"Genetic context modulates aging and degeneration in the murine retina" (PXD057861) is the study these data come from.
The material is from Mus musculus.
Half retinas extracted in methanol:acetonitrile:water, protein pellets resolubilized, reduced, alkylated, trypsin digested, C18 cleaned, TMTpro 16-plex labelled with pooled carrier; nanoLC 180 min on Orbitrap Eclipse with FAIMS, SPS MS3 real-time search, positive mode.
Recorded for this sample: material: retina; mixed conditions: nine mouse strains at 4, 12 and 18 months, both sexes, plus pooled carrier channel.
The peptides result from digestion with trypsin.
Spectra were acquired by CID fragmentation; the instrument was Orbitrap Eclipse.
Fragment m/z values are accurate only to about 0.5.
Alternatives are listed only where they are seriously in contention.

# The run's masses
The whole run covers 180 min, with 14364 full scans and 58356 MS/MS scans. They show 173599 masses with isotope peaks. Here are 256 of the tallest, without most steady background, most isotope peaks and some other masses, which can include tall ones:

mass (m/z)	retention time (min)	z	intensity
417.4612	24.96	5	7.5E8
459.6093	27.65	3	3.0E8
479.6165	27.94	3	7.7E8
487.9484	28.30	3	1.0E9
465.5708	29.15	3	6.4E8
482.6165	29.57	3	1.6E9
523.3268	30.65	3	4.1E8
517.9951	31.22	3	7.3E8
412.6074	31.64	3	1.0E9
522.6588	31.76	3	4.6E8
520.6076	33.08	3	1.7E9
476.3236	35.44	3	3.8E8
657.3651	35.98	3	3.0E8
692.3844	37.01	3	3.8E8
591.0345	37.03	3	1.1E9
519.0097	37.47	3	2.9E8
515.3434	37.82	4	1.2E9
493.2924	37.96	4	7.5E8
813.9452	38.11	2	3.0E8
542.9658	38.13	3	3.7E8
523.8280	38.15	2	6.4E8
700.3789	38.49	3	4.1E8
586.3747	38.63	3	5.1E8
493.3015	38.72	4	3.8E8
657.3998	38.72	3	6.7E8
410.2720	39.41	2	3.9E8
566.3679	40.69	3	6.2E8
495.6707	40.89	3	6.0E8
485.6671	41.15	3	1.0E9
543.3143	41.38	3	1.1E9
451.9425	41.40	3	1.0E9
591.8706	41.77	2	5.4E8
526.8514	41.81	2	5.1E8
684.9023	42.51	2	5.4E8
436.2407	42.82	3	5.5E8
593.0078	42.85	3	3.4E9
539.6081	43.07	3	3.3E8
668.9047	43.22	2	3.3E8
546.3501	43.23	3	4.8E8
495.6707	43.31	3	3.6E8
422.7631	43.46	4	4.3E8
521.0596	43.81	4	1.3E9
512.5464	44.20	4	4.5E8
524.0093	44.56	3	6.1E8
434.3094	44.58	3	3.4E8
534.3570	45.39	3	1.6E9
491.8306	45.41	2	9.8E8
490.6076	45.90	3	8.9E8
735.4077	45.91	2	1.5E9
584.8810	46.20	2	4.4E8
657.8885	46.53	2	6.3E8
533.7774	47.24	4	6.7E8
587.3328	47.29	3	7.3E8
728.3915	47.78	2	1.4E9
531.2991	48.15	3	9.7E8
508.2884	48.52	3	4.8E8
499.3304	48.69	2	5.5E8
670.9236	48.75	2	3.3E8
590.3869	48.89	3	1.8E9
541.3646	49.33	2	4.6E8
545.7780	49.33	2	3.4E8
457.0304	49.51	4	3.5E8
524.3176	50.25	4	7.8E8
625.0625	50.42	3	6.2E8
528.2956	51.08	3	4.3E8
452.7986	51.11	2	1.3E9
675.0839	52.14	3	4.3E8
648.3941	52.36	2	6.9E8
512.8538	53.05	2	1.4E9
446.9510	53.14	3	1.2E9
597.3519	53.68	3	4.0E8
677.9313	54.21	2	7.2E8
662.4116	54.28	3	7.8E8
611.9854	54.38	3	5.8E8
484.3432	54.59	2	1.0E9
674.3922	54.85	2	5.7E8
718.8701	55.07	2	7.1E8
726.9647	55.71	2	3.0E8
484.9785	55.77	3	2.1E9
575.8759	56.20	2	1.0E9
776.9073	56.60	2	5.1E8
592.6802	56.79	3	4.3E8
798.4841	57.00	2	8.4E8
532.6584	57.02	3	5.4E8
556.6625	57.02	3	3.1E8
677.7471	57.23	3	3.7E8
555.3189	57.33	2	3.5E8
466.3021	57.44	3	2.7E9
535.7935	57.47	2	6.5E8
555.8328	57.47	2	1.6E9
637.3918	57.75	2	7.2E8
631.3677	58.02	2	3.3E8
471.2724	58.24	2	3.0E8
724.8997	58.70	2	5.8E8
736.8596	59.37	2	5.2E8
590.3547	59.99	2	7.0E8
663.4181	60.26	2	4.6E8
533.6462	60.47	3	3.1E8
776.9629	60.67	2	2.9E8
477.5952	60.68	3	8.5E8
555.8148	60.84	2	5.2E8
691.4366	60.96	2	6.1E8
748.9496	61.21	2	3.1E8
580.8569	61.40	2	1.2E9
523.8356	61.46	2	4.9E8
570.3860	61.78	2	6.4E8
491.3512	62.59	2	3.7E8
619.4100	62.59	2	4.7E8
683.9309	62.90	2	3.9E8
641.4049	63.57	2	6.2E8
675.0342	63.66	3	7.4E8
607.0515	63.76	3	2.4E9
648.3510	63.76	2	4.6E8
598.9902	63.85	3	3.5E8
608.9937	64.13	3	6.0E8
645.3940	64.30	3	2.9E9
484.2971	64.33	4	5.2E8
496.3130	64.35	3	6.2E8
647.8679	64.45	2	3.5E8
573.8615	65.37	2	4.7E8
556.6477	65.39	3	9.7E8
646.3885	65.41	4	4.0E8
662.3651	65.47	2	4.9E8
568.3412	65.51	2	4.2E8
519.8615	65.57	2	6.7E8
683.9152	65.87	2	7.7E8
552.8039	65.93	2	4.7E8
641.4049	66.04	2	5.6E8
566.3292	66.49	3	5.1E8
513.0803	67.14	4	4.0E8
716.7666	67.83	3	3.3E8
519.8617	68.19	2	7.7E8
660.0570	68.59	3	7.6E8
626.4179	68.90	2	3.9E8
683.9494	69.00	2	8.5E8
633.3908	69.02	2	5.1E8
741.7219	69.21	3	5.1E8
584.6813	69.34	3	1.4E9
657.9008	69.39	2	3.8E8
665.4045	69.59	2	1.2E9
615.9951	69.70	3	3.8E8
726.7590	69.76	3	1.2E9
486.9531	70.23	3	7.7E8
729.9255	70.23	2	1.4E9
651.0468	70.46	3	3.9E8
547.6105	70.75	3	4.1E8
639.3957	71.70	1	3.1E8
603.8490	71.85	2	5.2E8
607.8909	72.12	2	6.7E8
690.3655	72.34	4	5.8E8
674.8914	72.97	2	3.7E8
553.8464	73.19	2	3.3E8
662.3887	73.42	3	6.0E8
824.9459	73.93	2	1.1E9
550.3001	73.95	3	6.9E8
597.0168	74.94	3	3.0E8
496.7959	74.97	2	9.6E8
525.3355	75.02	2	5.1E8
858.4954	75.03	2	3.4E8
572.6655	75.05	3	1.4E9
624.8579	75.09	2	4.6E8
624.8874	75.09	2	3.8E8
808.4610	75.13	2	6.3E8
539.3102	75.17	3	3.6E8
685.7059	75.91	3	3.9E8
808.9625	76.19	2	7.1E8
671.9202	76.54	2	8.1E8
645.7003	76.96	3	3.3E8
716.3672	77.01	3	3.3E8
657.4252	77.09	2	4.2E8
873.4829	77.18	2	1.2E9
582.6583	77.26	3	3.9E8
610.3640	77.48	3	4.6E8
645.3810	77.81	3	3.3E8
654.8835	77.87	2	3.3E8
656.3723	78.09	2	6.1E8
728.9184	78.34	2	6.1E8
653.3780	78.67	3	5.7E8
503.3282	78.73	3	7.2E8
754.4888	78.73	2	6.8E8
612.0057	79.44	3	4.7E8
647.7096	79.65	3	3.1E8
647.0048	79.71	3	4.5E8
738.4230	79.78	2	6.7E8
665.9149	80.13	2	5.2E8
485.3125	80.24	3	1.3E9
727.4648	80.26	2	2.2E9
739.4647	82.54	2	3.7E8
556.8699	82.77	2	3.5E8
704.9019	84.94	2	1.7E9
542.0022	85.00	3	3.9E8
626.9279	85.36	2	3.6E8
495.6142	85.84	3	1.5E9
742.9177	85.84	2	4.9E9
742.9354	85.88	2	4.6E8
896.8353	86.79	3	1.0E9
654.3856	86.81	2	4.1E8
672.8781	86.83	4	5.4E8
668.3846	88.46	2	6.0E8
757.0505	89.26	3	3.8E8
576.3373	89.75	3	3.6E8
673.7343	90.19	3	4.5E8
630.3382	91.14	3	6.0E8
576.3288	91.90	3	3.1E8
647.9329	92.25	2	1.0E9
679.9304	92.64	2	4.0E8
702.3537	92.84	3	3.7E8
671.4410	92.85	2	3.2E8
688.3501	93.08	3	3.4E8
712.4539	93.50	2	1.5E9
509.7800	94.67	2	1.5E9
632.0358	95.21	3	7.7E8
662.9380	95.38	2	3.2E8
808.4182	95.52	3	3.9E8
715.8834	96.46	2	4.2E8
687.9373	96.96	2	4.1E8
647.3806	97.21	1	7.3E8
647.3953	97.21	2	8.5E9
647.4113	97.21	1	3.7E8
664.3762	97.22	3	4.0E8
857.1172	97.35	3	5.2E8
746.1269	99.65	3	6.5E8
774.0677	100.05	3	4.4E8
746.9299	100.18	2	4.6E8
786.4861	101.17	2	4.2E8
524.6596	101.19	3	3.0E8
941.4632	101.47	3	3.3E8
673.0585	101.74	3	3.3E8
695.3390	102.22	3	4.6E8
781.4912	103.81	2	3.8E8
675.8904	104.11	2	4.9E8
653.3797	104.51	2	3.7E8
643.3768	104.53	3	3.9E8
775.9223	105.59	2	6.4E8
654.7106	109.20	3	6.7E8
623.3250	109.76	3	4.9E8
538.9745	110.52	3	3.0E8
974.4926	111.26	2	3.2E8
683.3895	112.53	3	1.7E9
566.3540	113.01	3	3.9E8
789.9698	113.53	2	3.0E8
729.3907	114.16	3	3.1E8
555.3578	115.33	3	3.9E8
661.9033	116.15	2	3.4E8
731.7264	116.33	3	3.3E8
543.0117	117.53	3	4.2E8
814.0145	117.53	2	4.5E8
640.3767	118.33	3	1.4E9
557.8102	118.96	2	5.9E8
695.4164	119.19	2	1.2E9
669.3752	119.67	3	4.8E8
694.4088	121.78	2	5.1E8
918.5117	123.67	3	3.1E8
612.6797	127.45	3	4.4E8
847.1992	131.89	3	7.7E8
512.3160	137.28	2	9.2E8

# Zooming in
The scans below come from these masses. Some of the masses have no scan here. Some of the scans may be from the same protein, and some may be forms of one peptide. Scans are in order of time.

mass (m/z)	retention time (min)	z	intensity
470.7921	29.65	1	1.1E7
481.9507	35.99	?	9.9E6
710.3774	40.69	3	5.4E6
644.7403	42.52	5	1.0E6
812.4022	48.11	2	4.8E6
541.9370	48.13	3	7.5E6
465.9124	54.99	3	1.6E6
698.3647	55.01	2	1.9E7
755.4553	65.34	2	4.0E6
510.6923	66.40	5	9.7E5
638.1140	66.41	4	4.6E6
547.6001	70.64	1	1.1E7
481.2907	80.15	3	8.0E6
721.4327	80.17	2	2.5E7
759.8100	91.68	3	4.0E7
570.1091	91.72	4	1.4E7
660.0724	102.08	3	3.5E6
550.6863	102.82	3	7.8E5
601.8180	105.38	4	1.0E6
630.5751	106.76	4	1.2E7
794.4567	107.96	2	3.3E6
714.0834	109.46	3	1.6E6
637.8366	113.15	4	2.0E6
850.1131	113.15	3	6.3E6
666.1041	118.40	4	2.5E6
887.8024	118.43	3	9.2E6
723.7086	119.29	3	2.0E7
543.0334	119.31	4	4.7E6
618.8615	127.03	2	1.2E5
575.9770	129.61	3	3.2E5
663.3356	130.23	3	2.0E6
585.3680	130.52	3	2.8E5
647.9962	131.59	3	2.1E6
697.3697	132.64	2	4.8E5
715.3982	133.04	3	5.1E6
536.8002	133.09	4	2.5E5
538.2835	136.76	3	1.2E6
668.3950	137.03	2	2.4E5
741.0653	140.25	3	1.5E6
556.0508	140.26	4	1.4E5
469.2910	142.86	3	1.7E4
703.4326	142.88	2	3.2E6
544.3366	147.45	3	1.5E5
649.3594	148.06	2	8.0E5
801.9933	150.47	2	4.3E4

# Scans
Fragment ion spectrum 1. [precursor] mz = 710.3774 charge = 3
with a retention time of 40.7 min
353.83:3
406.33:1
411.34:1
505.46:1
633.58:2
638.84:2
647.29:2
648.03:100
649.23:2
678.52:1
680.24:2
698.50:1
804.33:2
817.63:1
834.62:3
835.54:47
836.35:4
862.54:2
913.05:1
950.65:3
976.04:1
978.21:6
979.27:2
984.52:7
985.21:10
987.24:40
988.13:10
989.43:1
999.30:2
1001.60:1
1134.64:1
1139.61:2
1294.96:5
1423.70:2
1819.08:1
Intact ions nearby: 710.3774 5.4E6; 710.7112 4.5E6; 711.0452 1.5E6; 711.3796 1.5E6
ID: [TMTpro]-TVQSDPSC[Carbamidomethyl]EDVK[TMTpro]R - secure
Annotation: y_3^2 353.83, b_1 406.33, y_8-H2O^2 638.84, y_8^2 648.03, b_5 835.54, b_5 isotope 836.35, y_5 950.65, b_12^2 978.21, b_10 1423.70

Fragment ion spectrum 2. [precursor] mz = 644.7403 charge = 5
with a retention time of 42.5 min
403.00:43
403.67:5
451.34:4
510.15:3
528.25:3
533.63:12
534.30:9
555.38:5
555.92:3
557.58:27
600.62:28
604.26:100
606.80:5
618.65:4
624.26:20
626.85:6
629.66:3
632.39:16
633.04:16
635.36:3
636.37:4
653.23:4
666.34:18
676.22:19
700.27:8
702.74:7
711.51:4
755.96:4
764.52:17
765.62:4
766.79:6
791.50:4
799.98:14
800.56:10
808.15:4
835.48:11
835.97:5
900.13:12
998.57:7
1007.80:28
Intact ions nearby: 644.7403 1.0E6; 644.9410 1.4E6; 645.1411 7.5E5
ID: [TMTpro]-NQEAGHEAAGEEAAEASGPPEK[TMTpro]K[TMTpro] - secure
Annotation: b_5^2 403.00, y_1 451.34, y_4^2 555.38, y_5^2 604.26, b_9^2 606.80, y_6^2 632.39, b_10^2 635.36, b_3 or y_7^2 676.22, b_12^2 764.52, b_13^2 799.98, b_14^2 835.48, b_15^2 900.13, b_18^2 1007.80

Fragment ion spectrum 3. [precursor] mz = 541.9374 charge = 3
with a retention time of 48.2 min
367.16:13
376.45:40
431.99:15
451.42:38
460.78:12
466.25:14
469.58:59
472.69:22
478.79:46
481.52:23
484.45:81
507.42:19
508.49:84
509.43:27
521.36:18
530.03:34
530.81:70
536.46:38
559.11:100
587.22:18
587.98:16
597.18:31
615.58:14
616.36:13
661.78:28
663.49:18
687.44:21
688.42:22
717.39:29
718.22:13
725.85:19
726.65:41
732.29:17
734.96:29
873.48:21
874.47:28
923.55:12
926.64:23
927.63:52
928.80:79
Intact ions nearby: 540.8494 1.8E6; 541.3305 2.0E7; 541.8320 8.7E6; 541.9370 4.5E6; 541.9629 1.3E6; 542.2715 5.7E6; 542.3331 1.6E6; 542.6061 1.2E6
ID: [Acetyl]-MEEVRGENEGK[TMTpro] - secure
Annotation: y_4^2 376.45, y_5-H2O^2 431.99, y_1 451.42, y_6^2 469.58, y_10^3 484.45, y_2 508.49, y_2 isotope 509.43, b_9^2 559.11, y_8^2 597.18, y_9^2 661.78, b_5 687.44, y_10^2 725.85, b_7 873.48

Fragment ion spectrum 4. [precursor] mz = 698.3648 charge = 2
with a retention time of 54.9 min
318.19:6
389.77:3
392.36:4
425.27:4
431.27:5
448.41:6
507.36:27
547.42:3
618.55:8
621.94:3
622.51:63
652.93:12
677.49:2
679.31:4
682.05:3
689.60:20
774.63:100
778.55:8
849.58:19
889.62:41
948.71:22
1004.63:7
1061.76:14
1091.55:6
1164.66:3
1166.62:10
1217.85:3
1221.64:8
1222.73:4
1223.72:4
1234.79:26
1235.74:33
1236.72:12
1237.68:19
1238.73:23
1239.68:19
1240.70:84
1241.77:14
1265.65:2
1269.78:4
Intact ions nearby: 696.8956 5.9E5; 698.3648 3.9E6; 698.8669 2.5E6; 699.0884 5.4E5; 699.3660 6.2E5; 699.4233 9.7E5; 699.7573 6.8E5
ID: [TMTpro]-SDDGVAVIC[Carbamidomethyl]R - secure
Annotation: y_2-NH3 318.19, b_1 392.36, y_3-NH3 431.27, y_3 448.41, b_2 507.36, y_4 547.42, y_5 618.55, b_3 622.51, parent-H2O^2 689.60, y_7 774.63, b_5 778.55, b_6 849.58, y_8 889.62, b_7 948.71, y_9 1004.63, b_8 1061.76, b_9 1221.64, b_9 isotope 1222.73

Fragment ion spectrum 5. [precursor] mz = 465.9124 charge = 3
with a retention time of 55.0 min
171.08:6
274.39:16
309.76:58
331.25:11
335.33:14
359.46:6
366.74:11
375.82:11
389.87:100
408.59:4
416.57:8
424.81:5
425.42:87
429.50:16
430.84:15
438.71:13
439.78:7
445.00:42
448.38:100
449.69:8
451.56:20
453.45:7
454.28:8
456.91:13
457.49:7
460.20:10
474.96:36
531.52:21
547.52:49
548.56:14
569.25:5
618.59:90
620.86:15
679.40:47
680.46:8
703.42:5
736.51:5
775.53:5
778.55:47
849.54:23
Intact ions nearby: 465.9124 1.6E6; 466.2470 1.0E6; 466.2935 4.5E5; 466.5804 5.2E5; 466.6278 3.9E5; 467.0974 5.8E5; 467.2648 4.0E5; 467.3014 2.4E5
The same neutral mass as scan 4, at another charge and at about the same time. The peaks in common include that scan's b_5, b_6, y_3, y_4 and y_5.
ID: [TMTpro]-SDDGVAVIC[Carbamidomethyl]R - secure
Annotation: y_4^2 274.39, y_5^2 309.76, y_2 335.33, y_6^2 359.46, b_5^2 389.87, b_6-H2O^2 416.57, b_6^2 425.42, y_3 448.38, parent-H2O^3 460.20, b_7^2 474.96, b_8^2 531.52, y_4 547.52, y_4 isotope 548.56, y_5 618.59, b_4 679.40, b_4 isotope 680.46, b_5 778.55, b_6 849.54

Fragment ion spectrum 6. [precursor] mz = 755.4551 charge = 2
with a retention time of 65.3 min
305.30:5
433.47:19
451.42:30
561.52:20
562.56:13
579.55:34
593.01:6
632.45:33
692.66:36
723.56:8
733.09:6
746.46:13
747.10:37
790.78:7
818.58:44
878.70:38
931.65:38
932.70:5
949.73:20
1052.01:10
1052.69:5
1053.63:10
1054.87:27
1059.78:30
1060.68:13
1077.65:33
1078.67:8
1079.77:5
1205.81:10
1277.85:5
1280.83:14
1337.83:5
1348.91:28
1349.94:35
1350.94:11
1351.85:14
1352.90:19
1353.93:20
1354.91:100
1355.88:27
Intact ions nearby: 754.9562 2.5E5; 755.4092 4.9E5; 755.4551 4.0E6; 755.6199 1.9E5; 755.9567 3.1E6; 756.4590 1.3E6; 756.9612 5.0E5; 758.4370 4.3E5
ID: [TMTpro]-QQAWIQK[TMTpro] - secure
Annotation: b_1 or y_1-H2O 433.47, y_1 451.42, b_2 561.52, y_2 579.55, b_3 632.45, y_3 692.66, parent-H2O^2 746.46, b_4 818.58, y_4 878.70, b_5 931.65, y_5 949.73, b_6 1059.78, b_6 isotope 1060.68, y_6 1077.65, y_6 isotope 1078.67

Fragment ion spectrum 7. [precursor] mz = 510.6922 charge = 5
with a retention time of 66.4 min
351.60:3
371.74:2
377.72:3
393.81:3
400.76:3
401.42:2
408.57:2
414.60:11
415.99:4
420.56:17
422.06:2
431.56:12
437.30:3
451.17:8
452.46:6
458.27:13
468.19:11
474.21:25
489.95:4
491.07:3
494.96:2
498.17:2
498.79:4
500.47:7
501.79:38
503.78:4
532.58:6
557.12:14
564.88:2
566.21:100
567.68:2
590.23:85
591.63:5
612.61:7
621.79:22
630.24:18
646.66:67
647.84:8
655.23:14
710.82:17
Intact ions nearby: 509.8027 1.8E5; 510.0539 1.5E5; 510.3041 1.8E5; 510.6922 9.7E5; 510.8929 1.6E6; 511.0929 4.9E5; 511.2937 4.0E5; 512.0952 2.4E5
ID: [TMTpro]-LRPQTYDLQESNVHLK[TMTpro] - probable
Annotation: y_8^3 420.56, y_9^3 or y_5^2 458.27, y_6^2 501.79, y_7^2 566.21, b_7^2 590.23, y_8^2 630.24, b_8^2 646.66, b_9^2 710.82

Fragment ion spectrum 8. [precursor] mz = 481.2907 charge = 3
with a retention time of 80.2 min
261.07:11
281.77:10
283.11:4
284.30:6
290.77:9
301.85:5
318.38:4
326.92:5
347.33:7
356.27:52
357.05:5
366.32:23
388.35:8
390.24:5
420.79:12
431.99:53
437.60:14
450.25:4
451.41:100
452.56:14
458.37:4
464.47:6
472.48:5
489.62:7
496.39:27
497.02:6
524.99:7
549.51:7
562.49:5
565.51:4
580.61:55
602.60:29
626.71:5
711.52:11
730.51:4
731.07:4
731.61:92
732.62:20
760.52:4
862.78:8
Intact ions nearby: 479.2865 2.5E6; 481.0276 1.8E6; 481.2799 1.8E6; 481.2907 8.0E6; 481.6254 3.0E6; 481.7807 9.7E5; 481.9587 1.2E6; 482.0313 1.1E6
ID: [TMTpro]-ALIEMEK[TMTpro] - secure
Annotation: y_2^2 290.77, y_3^2 356.27, b_4^2 366.32, y_4^2 420.79, b_5^2 431.99, y_1 451.41, y_1 isotope 452.56, b_2 489.62, b_6^2 496.39, y_2-H2O 562.49, y_2 580.61, b_3 602.60, y_3 711.52, b_4 731.61, b_4 isotope 732.62, b_5 862.78

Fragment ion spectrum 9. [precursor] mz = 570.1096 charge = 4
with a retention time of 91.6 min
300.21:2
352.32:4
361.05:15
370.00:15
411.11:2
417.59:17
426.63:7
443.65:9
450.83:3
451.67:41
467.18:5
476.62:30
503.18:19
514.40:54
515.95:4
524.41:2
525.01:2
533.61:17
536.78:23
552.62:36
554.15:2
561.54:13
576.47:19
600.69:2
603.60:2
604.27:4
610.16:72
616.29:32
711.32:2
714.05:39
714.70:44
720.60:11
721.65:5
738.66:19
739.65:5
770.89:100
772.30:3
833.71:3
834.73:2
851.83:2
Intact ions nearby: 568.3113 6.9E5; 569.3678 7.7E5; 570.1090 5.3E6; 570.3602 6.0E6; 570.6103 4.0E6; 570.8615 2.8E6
ID: [TMTpro]-GK[TMTpro]PLPEPVLWTK[TMTpro] - secure
Annotation: y_3^2 370.00, y_4^2 426.63, y_1 451.67, b_4^2 503.18, y_2 552.62, b_6^2 616.29, b_8^2 714.05, y_3-H2O 720.60, y_3 738.66, y_3 isotope 739.65, b_9^2 770.89, y_4-H2O 833.71, y_4-H2O isotope 834.73

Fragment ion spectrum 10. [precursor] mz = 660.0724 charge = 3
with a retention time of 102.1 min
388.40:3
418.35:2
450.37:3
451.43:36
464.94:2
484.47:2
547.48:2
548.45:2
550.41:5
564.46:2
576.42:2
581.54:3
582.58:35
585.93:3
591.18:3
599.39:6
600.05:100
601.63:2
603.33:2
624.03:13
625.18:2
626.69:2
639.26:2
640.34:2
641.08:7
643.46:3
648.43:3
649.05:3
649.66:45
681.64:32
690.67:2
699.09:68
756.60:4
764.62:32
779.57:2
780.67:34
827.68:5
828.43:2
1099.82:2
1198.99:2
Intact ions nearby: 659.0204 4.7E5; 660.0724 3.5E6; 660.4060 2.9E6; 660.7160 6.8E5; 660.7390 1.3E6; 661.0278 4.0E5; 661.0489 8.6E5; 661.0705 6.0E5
ID: [TMTpro]-LGPALATGNVVVMK[TMTpro] - secure
Annotation: y_1 451.43, b_7^2 464.94, b_9^2 550.41, y_2-H2O 564.46, y_2 582.58, b_10-H2O^2 591.18, b_10^2 600.05, b_4 643.46, b_11^2 649.66, y_3 681.64, b_12^2 699.09, b_5 756.60, b_13^2 764.62, y_4 780.67, b_6 827.68, b_9 1099.82

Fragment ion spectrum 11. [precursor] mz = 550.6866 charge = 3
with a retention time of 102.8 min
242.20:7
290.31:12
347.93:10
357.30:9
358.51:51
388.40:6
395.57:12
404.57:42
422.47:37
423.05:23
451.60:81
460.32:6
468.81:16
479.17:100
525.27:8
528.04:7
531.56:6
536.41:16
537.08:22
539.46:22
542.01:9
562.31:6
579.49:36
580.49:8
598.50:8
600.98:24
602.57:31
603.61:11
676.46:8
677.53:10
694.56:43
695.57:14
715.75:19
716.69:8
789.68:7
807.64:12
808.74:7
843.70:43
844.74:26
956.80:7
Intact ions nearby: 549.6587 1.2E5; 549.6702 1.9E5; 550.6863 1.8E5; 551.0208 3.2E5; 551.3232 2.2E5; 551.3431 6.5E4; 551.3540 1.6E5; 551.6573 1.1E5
ID: [TMTpro]-LLALQLDQK[TMTpro] - secure
Annotation: y_2^2 290.31, y_3^2 347.93, b_4^2 358.51, y_4-H2O^2 395.57, y_4^2 404.57, b_5^2 422.47, y_1 451.60, b_6^2 479.17, y_6^2 525.27, b_2 531.56, b_7^2 536.41, y_2 579.49, y_2 isotope 580.49, b_3 602.57, b_3 isotope 603.61, y_3-H2O 676.46, y_3-NH3 677.53, y_3 694.56, y_3 isotope 695.57, b_4 715.75, b_4 isotope 716.69, y_4-H2O 789.68, y_4 807.64, y_4 isotope 808.74, b_5 843.70, b_5 isotope 844.74, b_6 956.80

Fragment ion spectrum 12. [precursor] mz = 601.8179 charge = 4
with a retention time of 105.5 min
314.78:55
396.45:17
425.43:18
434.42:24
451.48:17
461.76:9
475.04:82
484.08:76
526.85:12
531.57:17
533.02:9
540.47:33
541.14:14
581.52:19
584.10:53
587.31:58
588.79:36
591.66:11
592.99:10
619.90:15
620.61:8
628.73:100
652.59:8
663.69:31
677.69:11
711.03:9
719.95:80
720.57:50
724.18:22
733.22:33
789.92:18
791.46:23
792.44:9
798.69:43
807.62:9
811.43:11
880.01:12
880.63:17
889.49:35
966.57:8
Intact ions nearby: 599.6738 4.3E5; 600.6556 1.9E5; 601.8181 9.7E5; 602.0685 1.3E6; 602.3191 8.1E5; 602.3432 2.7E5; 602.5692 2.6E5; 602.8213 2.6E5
ID: [TMTpro]-LYANTVLSGGTTMYPGIADR - uncertain or [TMTpro]-LYANTVLSGGTTMYPGLADR - uncertain
Mass alone cannot separate the I and L versions.
Annotation (first sequence): y_7^2 396.45, y_5 531.57, b_2 581.52, y_11^2 591.66, y_12^2 619.90, y_6 628.73, b_3 652.59, y_13^2 663.69, y_14-H2O^2 711.03, y_14^2 719.95, b_12-H2O^2 733.22, y_7 791.46, y_7 isotope 792.44, b_13-H2O^2 798.69, b_13^2 807.62

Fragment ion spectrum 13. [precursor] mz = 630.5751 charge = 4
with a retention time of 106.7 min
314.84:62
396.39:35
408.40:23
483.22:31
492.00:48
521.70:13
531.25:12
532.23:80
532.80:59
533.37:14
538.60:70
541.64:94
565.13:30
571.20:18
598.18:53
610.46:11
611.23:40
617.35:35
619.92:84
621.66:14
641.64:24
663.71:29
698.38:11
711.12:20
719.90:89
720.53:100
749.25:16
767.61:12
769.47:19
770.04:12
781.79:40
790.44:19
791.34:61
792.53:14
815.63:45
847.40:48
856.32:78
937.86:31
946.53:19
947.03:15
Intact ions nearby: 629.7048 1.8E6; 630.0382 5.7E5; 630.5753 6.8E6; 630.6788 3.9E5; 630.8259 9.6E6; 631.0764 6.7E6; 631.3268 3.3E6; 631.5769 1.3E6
ID: [TMTpro]-DLYANTVLSGGTTMYPGIADR - favoured or [TMTpro]-DLYANTVLSGGTTMYPGLADR - outside chance
Mass alone cannot separate the I and L versions.
Annotation (first sequence): y_6^2 314.84, y_7^2 396.39, y_5 531.25, y_12^2 619.92, y_13^2 663.71, b_11^2 698.38, y_14^2 719.90, b_12^2 or b_4-H2O 749.25, b_4 767.61, y_15^2 769.47, b_13-H2O^2 790.44, y_7 791.34, y_7 isotope 792.53, b_15^2 946.53

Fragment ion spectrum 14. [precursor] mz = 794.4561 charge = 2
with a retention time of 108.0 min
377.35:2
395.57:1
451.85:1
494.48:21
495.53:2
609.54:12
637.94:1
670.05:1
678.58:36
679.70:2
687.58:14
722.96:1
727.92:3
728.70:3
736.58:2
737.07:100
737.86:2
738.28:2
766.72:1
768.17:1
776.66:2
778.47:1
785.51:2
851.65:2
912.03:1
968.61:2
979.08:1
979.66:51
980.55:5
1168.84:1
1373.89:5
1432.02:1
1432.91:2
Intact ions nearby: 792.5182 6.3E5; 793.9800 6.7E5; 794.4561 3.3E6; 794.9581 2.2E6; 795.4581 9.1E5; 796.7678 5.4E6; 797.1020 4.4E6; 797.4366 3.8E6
ID: [TMTpro]-VGINYQPPTVVP - uncertain
Annotation: y_5-H2O 494.48, y_5-H2O isotope 495.53, y_6 609.54, b_5 851.65, b_6 979.66, b_6 isotope 980.55, b_10 1373.89

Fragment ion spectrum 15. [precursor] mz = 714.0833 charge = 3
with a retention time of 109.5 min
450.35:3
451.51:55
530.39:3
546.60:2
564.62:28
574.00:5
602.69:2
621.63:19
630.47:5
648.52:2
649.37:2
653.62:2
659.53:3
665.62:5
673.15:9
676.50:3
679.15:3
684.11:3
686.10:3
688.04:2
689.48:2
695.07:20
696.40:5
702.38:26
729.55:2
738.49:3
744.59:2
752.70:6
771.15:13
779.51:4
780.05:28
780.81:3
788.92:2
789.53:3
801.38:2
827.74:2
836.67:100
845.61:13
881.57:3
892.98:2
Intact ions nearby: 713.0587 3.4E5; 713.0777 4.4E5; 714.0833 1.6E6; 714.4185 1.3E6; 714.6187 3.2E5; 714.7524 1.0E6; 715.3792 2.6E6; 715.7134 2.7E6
ID: [TMTpro]-TPVTNLESLESTLK[TMTpro] - probable
Annotation: y_1 451.51, y_2 564.62, b_3 602.69, b_9-H2O^2 621.63, y_3 665.62, b_10^2 695.07, y_4 752.70, b_12-H2O^2 780.05, b_13-H2O^2 836.67, b_13^2 845.61, y_5 881.57

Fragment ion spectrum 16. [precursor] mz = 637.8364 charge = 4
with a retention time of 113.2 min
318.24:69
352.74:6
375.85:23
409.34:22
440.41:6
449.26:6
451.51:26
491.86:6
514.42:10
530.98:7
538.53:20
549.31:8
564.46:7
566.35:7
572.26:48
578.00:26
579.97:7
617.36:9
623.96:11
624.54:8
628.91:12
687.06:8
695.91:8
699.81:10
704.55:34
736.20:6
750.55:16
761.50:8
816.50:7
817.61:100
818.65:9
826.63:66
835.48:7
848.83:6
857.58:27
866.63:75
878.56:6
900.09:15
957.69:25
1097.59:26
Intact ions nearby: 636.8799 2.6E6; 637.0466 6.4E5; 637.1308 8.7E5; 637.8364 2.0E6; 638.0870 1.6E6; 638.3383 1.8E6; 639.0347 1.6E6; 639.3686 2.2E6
ID: [TMTpro]-EVNGLPIMESNYFDPSK[TMTpro] - secure
Annotation: y_3^2 318.24, y_4^2 375.85, b_5^2 409.34, y_1 451.51, b_7^2 514.42, y_6^2 530.98, y_2 538.53, b_8^2 579.97, y_9-H2O^2 687.06, y_9^2 695.91, b_4 704.55, b_11-H2O^2 736.20, y_4 750.55, y_10^2 761.50, b_5 817.61, b_5 isotope 818.65, b_12^2 826.63, y_12-H2O^2 857.58, y_12^2 866.63, b_13^2 900.09, b_14^2 957.69

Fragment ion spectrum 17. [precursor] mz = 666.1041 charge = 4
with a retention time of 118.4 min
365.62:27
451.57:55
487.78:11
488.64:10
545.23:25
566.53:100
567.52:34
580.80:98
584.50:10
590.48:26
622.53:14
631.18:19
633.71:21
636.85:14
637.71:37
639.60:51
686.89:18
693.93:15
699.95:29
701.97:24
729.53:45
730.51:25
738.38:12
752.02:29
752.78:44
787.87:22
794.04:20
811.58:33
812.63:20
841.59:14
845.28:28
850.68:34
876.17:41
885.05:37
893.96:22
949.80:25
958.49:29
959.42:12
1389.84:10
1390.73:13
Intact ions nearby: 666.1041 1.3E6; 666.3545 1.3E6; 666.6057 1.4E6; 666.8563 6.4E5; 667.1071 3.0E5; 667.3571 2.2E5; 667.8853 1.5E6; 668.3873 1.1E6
ID: [TMTpro]-LETYYNATEPVISFYDK[TMTpro] - secure
Annotation: y_3^2 365.62, y_1 451.57, y_2 566.53, y_2 isotope 567.52, b_8^2 631.18, y_8^2 636.85, y_3 729.53, y_3 isotope 730.51, y_10^2 752.02, y_11^2 787.87, b_4 811.58, b_4 isotope 812.63, b_13^2 893.96, b_9 1389.84

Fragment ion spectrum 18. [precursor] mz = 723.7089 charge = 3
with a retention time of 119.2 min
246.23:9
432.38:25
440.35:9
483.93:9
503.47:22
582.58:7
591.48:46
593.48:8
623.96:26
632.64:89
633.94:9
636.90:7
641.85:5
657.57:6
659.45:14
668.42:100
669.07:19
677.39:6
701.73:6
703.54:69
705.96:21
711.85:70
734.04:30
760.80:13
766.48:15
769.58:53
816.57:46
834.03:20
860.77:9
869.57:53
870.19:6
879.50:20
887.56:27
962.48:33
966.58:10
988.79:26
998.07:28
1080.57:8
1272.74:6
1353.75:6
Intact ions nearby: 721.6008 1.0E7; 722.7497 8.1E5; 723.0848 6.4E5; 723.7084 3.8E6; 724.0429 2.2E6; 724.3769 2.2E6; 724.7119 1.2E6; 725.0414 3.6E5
ID: [TMTpro]-AVC[Carbamidomethyl]MLSNTTAIAEAWAR - secure
Annotation: y_2 246.23, y_3 432.38, b_5^2 440.35, b_6^2 483.93, y_4 503.47, b_8-H2O^2 582.58, b_8^2 591.48, y_11-H2O^2 593.48, y_5 632.64, y_12-H2O^2 636.90, b_9^2 641.85, b_10-H2O^2 668.42, b_10^2 677.39, y_6 703.54, b_11^2 734.04, b_12-H2O^2 760.80, b_4 766.48, b_12^2 769.58, y_7 816.57, b_13^2 834.03, b_14-H2O^2 860.77, b_14^2 869.57, b_5 879.50, y_8 887.56, b_15^2 962.48, b_6 966.58, y_9 988.79, b_16^2 998.07, b_7 1080.57, y_12-H2O 1272.74, b_10 1353.75

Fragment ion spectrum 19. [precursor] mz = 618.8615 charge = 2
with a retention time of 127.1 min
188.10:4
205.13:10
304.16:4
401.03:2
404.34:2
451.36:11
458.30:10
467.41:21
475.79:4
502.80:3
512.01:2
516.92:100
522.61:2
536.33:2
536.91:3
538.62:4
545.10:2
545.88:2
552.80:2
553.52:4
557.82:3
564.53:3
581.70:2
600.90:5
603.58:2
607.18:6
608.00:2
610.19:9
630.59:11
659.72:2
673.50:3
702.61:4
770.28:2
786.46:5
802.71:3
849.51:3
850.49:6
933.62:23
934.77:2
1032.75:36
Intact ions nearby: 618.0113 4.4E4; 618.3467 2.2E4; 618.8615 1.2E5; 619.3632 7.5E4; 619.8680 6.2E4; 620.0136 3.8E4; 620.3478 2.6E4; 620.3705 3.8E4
ID: [TMTpro]-VLISTDVW - secure
Annotation: y_1-NH3 188.10, y_1 205.13, y_2 304.16, b_1 404.34, y_5 607.18, y_5 isotope 608.00, parent-H2O^2 610.19, b_3 630.59, b_6 933.62, b_6 isotope 934.77, b_7 1032.75

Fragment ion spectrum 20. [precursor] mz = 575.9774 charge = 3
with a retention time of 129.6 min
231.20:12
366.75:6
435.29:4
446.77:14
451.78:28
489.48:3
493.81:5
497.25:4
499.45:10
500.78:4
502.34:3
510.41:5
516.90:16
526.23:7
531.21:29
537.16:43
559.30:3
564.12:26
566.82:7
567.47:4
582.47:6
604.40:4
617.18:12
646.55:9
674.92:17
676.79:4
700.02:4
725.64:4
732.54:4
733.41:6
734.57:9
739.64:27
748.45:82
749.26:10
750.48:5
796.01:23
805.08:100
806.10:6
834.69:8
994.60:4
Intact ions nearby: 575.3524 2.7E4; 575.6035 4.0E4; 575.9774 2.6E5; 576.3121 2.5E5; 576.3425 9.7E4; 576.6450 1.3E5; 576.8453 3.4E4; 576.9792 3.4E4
ID: [TMTpro]-LADQC[Carbamidomethyl]TGLQGFLV - probable
Annotation: y_2 231.20, y_4 435.29, b_5^2 446.77, b_2 489.48, b_6^2 497.25, b_7-H2O^2 516.90, b_8^2 582.47, b_3 604.40, b_9^2 646.55, b_10^2 674.92, b_4 732.54, y_7 733.41, b_11-H2O^2 739.64, b_11^2 748.45, b_12-H2O^2 796.01, b_12^2 805.08, y_8 834.69, y_9 994.60

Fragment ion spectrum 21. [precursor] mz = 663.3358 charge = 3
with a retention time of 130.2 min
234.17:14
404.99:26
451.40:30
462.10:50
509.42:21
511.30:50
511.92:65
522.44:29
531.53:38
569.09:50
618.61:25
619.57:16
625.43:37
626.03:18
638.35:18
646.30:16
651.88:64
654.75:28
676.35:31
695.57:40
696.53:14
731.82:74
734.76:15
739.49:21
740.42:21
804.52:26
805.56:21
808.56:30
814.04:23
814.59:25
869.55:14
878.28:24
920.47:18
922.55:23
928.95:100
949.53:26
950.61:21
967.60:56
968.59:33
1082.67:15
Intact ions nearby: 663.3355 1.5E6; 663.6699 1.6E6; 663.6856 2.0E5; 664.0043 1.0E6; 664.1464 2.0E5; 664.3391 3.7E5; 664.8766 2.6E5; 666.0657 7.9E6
ID: [TMTpro]-FDGALNVDLTEFQTN - secure
Annotation: y_2 234.17, b_5^2 404.99, b_6^2 462.10, y_4 509.42, b_7^2 511.30, b_8^2 569.09, b_9^2 625.43, y_5 638.35, b_10^2 676.35, b_4 695.57, b_4 isotope 696.53, b_11-H2O^2 731.82, y_6 739.49, b_11^2 740.42, b_5 808.56, b_12^2 814.04, b_13^2 878.28, b_6 922.55, b_14^2 928.95, y_8-H2O 949.53, y_8 967.60, y_8 isotope 968.59

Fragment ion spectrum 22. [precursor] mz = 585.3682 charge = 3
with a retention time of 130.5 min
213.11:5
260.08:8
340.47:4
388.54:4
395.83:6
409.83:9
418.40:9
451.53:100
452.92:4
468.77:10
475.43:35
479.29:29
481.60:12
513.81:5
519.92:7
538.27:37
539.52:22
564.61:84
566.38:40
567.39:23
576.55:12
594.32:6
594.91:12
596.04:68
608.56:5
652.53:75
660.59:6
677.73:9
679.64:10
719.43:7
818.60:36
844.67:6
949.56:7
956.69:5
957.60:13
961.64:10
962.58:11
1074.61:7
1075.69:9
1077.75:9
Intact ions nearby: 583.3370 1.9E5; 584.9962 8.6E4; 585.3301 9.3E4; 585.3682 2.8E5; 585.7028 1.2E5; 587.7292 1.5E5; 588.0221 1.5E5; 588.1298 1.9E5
ID: [TMTpro]-IFGPVMQILK[TMTpro] - secure
Annotation: b_5^2 409.83, b_1 418.40, y_1 451.53, y_5^2 468.77, b_6^2 475.43, y_2 564.61, b_9^2 652.53, y_3 677.73, b_4 719.43, b_5 818.60, b_6 949.56, b_7 1077.75

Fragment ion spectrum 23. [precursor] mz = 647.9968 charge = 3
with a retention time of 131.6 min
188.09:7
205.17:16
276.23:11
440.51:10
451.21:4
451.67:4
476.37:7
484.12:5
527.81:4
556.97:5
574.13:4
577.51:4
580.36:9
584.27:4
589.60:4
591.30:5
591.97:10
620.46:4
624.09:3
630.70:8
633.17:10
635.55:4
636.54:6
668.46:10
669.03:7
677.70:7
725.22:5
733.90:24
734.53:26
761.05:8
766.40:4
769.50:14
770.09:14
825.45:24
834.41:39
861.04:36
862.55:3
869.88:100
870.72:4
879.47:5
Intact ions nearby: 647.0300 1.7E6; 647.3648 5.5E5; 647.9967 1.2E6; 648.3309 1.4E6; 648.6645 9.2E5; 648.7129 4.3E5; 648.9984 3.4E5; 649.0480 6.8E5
Relative to scan 18, this peptide measures about 227.14 Da lighter. Recurring here: scan 18's b_4, b_5, b_5^2, b_10^2, b_11^2, b_12^2, b_13^2 and b_14^2. Shifted by that mass: scan 18's y_3 to 205.17 (y_1 here), y_4 to 276.23 (y_2 here), y_6 to 476.37 (y_4 here).
ID: [TMTpro]-AVC[Carbamidomethyl]MLSNTTAIAEAW - secure
Annotation: y_1 205.17, y_2 276.23, b_5^2 440.51, y_4 476.37, b_9-H2O^2 633.17, b_3 635.55, b_10-H2O^2 668.46, b_10^2 677.70, b_11^2 733.90, b_4 766.40, b_12^2 769.50, b_13^2 834.41, y_8 862.55, b_14^2 869.88, b_5 879.47

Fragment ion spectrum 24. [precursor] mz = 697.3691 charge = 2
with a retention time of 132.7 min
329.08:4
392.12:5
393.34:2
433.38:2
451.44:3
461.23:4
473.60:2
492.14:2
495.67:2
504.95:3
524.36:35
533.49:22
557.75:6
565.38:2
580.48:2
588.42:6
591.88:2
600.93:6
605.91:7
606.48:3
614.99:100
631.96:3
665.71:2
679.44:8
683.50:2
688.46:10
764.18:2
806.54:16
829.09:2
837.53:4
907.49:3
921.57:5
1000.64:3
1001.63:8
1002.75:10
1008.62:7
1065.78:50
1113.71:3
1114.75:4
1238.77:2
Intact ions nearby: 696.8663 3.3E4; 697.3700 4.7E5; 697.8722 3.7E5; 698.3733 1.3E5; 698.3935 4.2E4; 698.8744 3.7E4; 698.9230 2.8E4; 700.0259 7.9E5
ID: [TMTpro]-QFLLDSGYF - secure
Annotation: y_2 329.08, b_1 433.38, b_2 580.48, y_5 588.42, parent-H2O^2 688.46, b_4 806.54, b_5 921.57, b_6 1008.62, b_7 1065.78

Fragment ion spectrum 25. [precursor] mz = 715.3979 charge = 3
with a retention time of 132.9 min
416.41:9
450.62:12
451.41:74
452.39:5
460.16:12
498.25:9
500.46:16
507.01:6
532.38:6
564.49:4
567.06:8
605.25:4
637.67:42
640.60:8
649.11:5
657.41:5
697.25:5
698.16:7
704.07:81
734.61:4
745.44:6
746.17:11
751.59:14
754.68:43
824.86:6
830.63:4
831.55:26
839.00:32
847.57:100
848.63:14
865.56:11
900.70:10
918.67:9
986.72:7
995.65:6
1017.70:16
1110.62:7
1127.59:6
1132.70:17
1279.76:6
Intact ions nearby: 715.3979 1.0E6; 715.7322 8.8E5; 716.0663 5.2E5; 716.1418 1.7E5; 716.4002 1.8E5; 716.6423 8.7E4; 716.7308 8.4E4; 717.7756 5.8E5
ID: [TMTpro]-LNWLSVDFNNWK[TMTpro] - secure
Annotation: b_4^2 416.41, y_1 451.41, y_1 isotope 452.39, b_6-H2O^2 500.46, y_5^2 507.01, b_2 532.38, y_6^2 564.49, b_7^2 567.06, y_2 637.67, b_8^2 640.60, y_8^2 657.41, b_10-H2O^2 745.44, y_3 751.59, b_10^2 754.68, b_4 831.55, b_11^2 or y_4-H2O 847.57, y_4 865.56, b_5-H2O 900.70, b_5 918.67, y_5-NH3 995.65, b_6 1017.70, y_6-NH3 1110.62, y_6 1127.59, b_7 1132.70, b_8 1279.76

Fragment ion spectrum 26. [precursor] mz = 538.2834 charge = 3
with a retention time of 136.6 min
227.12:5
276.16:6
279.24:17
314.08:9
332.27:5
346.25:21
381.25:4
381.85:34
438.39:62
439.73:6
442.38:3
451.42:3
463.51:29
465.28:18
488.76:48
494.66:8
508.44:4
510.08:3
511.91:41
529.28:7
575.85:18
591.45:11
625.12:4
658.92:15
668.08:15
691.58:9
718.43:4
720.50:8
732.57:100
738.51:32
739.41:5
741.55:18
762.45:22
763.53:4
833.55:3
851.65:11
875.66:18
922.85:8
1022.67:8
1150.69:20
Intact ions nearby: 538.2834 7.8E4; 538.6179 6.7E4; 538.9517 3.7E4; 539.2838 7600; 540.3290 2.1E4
ID: [TMTpro]-C[Carbamidomethyl]PEALFQPSFL - uncertain or [TMTpro]-C[Carbamidomethyl]PEAIFQPSFL - uncertain
Mass alone cannot separate the I and L versions.
Annotation (first sequence): y_2 279.24, b_4^2 381.85, b_5^2 438.39, y_4 463.51, b_1 465.28, b_6^2 511.91, b_7^2 575.85, y_5 591.45, b_9-H2O^2 658.92, b_9^2 668.08, b_3 691.58, y_6-H2O 720.50, b_10-H2O^2 732.57, y_6 738.51, y_6 isotope 739.41, b_10^2 741.55, b_4 762.45, b_4 isotope 763.53, y_7-H2O 833.55, y_7 851.65, b_5 875.66, y_8 922.85, b_6 1022.67, b_7 1150.69

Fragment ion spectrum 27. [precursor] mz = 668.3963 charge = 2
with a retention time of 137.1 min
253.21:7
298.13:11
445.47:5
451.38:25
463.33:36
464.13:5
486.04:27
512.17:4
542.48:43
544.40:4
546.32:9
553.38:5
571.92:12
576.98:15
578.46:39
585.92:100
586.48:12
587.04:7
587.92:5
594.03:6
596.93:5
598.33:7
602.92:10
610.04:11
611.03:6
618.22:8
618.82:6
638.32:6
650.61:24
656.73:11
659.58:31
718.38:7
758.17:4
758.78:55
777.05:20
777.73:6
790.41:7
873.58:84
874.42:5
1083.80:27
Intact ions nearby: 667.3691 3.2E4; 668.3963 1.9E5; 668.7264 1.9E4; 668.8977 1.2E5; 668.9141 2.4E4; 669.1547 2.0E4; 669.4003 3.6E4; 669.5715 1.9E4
ID: [TMTpro]-QIIVDPLSF - secure
Annotation: y_2 253.21, y_4-H2O 445.47, y_4 463.33, y_4 isotope 464.13, b_2 546.32, y_5 578.46, b_4 758.78, y_7 790.41, b_5 873.58, b_5 isotope 874.42, b_7 1083.80

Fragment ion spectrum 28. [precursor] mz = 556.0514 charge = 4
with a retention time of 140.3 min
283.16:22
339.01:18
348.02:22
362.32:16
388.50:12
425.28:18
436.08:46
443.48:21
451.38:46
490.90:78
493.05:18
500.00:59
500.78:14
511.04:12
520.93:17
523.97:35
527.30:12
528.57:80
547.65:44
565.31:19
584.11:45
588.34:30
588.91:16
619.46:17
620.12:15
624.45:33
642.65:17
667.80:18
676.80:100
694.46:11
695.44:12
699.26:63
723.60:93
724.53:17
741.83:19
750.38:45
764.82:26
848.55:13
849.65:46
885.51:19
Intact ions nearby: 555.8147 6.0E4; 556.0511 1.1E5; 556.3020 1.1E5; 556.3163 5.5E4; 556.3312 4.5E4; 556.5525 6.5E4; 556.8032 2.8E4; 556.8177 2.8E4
ID: [TMTpro]-GFDVFNALDLMENK[TMTpro] - secure
Annotation: y_3^2 348.02, b_1 362.32, y_1 451.38, b_7^2 528.57, y_2 565.31, y_7^2 584.11, y_8^2 619.46, b_3 624.45, b_9^2 642.65, y_9^2 676.80, y_3 694.46, a_4 695.44, b_10^2 699.26, b_4 723.60, b_4 isotope 724.53, y_10^2 750.38, b_11^2 764.82

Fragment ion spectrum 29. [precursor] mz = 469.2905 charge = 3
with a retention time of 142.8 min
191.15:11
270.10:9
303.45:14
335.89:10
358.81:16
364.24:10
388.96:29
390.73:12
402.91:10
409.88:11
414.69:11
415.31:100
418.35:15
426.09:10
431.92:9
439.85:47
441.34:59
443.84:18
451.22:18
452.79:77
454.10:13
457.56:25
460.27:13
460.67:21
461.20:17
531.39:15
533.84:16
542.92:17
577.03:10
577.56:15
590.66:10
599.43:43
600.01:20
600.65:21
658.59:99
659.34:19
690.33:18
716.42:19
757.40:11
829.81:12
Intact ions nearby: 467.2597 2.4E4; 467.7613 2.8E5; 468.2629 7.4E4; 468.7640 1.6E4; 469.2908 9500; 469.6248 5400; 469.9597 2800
ID: [TMTpro]-LIGQIVSSITA - probable
Annotation: y_2 191.15, b_5^2 415.31, b_1 418.35, y_5-H2O 460.27, b_2 531.39, b_8-H2O^2 542.92, b_9-H2O^2 599.43, b_10^2 658.59, y_7 690.33, b_4 716.42

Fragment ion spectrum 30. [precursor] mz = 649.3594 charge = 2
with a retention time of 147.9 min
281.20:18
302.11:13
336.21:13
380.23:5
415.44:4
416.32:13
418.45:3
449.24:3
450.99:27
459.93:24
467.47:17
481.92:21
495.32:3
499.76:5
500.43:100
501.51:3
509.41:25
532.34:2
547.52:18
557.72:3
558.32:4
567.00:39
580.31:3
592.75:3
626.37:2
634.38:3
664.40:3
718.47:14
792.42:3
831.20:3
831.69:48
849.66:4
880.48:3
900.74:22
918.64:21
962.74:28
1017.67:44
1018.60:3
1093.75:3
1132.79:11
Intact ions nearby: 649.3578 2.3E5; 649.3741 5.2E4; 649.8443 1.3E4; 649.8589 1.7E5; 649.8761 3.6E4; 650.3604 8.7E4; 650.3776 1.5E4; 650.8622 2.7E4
Relative to scan 25, the neutral mass is about 846.47 Da lighter. Recurring here: scan 25's b_2, b_4, b_5, b_6 and b_7. Shifted by that mass: scan 25's y_6 to 281.20 (y_2 here).
ID: [TMTpro]-LNWLSVDF - secure
Annotation: y_2 281.20, y_3 380.23, b_1 418.45, y_4-H2O 449.24, y_4 467.47, b_2 532.34, y_5 580.31, b_3 718.47, b_4 831.69, y_7 880.48, b_5-H2O 900.74, b_5 918.64, b_6 1017.67, b_6 isotope 1018.60, b_7 1132.79

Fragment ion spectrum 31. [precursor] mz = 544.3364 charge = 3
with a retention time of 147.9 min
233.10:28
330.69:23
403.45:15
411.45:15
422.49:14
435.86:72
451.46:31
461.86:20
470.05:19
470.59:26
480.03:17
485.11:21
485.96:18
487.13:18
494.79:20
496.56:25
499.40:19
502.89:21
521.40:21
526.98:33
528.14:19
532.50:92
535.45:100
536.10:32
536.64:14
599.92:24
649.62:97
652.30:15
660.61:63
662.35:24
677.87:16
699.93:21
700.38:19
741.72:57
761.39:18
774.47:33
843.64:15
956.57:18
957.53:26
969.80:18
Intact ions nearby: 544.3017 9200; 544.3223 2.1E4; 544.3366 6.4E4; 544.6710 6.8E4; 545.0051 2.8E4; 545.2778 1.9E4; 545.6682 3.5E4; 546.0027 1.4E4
ID: [TMTpro]-LLEPLVTQVTTL - probable
Annotation: y_2 233.10, b_5^2 435.86, b_7-H2O^2 526.98, b_7^2 536.10, b_8^2 599.92, b_9^2 649.62, b_3 660.61, y_6 662.35, b_10^2 699.93, b_11-H2O^2 741.72, y_7 761.39, b_6 969.80

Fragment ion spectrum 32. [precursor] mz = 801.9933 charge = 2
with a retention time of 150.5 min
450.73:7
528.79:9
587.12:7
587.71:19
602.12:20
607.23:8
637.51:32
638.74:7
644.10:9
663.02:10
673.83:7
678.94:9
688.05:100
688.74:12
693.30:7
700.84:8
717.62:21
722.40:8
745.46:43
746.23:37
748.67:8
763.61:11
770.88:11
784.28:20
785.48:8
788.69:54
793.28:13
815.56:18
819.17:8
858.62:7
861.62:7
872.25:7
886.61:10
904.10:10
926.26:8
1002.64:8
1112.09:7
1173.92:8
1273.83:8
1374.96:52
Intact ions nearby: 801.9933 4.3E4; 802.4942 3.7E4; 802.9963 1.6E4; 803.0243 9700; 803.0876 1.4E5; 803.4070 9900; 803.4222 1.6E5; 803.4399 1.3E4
ID: [TMTpro]-VVTIAPGLFATPL - probable
Annotation: b_4 717.62, b_5 788.69, parent-H2O^2 793.28, y_8 815.56, y_9 886.61, b_10 1273.83, b_11 1374.96

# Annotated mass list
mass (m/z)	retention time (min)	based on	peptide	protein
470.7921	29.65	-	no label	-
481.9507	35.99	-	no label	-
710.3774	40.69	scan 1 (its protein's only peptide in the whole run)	[TMTpro]-TVQSDPSC[Carbamidomethyl]EDVK[TMTpro]R	Arl6 (rests on one peptide)
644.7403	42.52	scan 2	[TMTpro]-NQEAGHEAAGEEAAEASGPPEK[TMTpro]K[TMTpro]	Lyar
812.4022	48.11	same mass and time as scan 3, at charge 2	[Acetyl]-MEEVRGENEGK[TMTpro]	Tceal3
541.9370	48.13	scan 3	[Acetyl]-MEEVRGENEGK[TMTpro]	Tceal3
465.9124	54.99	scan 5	[TMTpro]-SDDGVAVIC[Carbamidomethyl]R	Cadm2
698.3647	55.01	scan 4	[TMTpro]-SDDGVAVIC[Carbamidomethyl]R	Cadm2
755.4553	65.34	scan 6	[TMTpro]-QQAWIQK[TMTpro]	Lyar
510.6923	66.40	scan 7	[TMTpro]-LRPQTYDLQESNVHLK[TMTpro]	Septin8
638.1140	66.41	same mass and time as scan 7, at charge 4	[TMTpro]-LRPQTYDLQESNVHLK[TMTpro]	Septin8
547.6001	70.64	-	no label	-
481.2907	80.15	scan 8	[TMTpro]-ALIEMEK[TMTpro]	Nono
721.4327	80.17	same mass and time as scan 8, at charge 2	[TMTpro]-ALIEMEK[TMTpro]	Nono
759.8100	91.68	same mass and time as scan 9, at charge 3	[TMTpro]-GK[TMTpro]PLPEPVLWTK[TMTpro]	Cadm2
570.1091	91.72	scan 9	[TMTpro]-GK[TMTpro]PLPEPVLWTK[TMTpro]	Cadm2
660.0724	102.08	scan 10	[TMTpro]-LGPALATGNVVVMK[TMTpro]	Aldh2
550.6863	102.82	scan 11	[TMTpro]-LLALQLDQK[TMTpro]	Rdh5
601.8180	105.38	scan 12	[TMTpro]-LYANTVLSGGTTMYPGIADR (I or L uncertain)	Actg1 (or a close relative)
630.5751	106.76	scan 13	[TMTpro]-DLYANTVLSGGTTMYPGIADR (I or L uncertain)	Actg1 (or a close relative)
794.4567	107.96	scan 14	[TMTpro]-VGINYQPPTVVP (only a guess)	Tuba1a (or a close relative), if the peptide is right
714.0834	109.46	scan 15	[TMTpro]-TPVTNLESLESTLK[TMTpro]	Rdh5
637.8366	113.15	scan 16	[TMTpro]-EVNGLPIMESNYFDPSK[TMTpro]	Ndufb11
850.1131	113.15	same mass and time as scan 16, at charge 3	[TMTpro]-EVNGLPIMESNYFDPSK[TMTpro]	Ndufb11
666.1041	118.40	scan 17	[TMTpro]-LETYYNATEPVISFYDK[TMTpro]	Ak1
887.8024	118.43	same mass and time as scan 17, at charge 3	[TMTpro]-LETYYNATEPVISFYDK[TMTpro]	Ak1
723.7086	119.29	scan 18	[TMTpro]-AVC[Carbamidomethyl]MLSNTTAIAEAWAR	Tuba1a (or a close relative)
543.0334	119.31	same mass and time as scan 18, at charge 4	[TMTpro]-AVC[Carbamidomethyl]MLSNTTAIAEAWAR	Tuba1a (or a close relative)
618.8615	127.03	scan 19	[TMTpro]-VLISTDVW	Eif4a3
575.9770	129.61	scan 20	[TMTpro]-LADQC[Carbamidomethyl]TGLQGFLV	Tuba1a (or a close relative)
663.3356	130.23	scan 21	[TMTpro]-FDGALNVDLTEFQTN	Tuba1a (or a close relative)
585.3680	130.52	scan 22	[TMTpro]-IFGPVMQILK[TMTpro]	Aldh2
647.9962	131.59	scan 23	[TMTpro]-AVC[Carbamidomethyl]MLSNTTAIAEAW	Tuba1a (or a close relative)
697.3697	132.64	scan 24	[TMTpro]-QFLLDSGYF	Slc25a11
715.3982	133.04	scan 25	[TMTpro]-LNWLSVDFNNWK[TMTpro]	Ptges3
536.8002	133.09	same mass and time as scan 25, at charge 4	[TMTpro]-LNWLSVDFNNWK[TMTpro]	Ptges3
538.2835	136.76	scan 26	[TMTpro]-C[Carbamidomethyl]PEALFQPSFL (I or L uncertain)	Actg1 (or a close relative)
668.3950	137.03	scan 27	[TMTpro]-QIIVDPLSF	Ctnna1
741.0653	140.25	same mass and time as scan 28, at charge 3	[TMTpro]-GFDVFNALDLMENK[TMTpro]	Nmt1 (or a close relative)
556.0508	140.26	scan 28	[TMTpro]-GFDVFNALDLMENK[TMTpro]	Nmt1 (or a close relative)
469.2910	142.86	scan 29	[TMTpro]-LIGQIVSSITA	Tuba1a (or a close relative)
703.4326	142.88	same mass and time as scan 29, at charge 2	[TMTpro]-LIGQIVSSITA	Tuba1a (or a close relative)
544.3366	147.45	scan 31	[TMTpro]-LLEPLVTQVTTL	Ctnna1 (or a close relative)
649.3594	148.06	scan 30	[TMTpro]-LNWLSVDF	Ptges3
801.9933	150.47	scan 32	[TMTpro]-VVTIAPGLFATPL	Hsd17b10

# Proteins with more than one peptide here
- Scans 2 and 6: 2 peptides of Cell growth-regulating nucleolar protein (Lyar, Q08288). These scans cover residues 74-80 and 223-245 of its 388 residues.
- Scans 4, 5 and 9: 2 peptides of Cell adhesion molecule 2 (Cadm2, Q8BLQ9). These scans cover residues 195-204 and 252-263 of its 435 residues.
- Scans 10 and 22: 2 peptides of Aldehyde dehydrogenase, mitochondrial (Aldh2, P47738). These scans cover residues 198-211 and 419-428 of its 519 residues.
- Scans 11 and 15: 2 peptides of Retinol dehydrogenase 5 (Rdh5, O55240). These scans cover residues 43-51 and 210-223 of its 318 residues.
- Scans 12, 13 and 26: 3 peptides of Actin, cytoplasmic 2 (Actg1, P63260). These scans cover residues 257-267 and 292-312 of its 375 residues. Each could also come from a close relative.
- Scans 18, 20, 21, 23 and 29: 5 peptides of Tubulin alpha-1A chain (Tuba1a, P68369). These scans cover residues 125-137, 230-240, 244-258 and 374-390 of its 451 residues. Each could also come from a close relative. Scan 14 may belong here too.
- Scans 25 and 30: 2 peptides of Prostaglandin E synthase 3 (Ptges3, Q9R0Q7). These scans cover residues 96-107 of its 160 residues.
- Scans 27 and 31: 2 peptides of Catenin alpha-1 (Ctnna1, P26231). These scans cover residues 28-39 and 288-296 of its 906 residues. 1 of the peptides could also come from a close relative.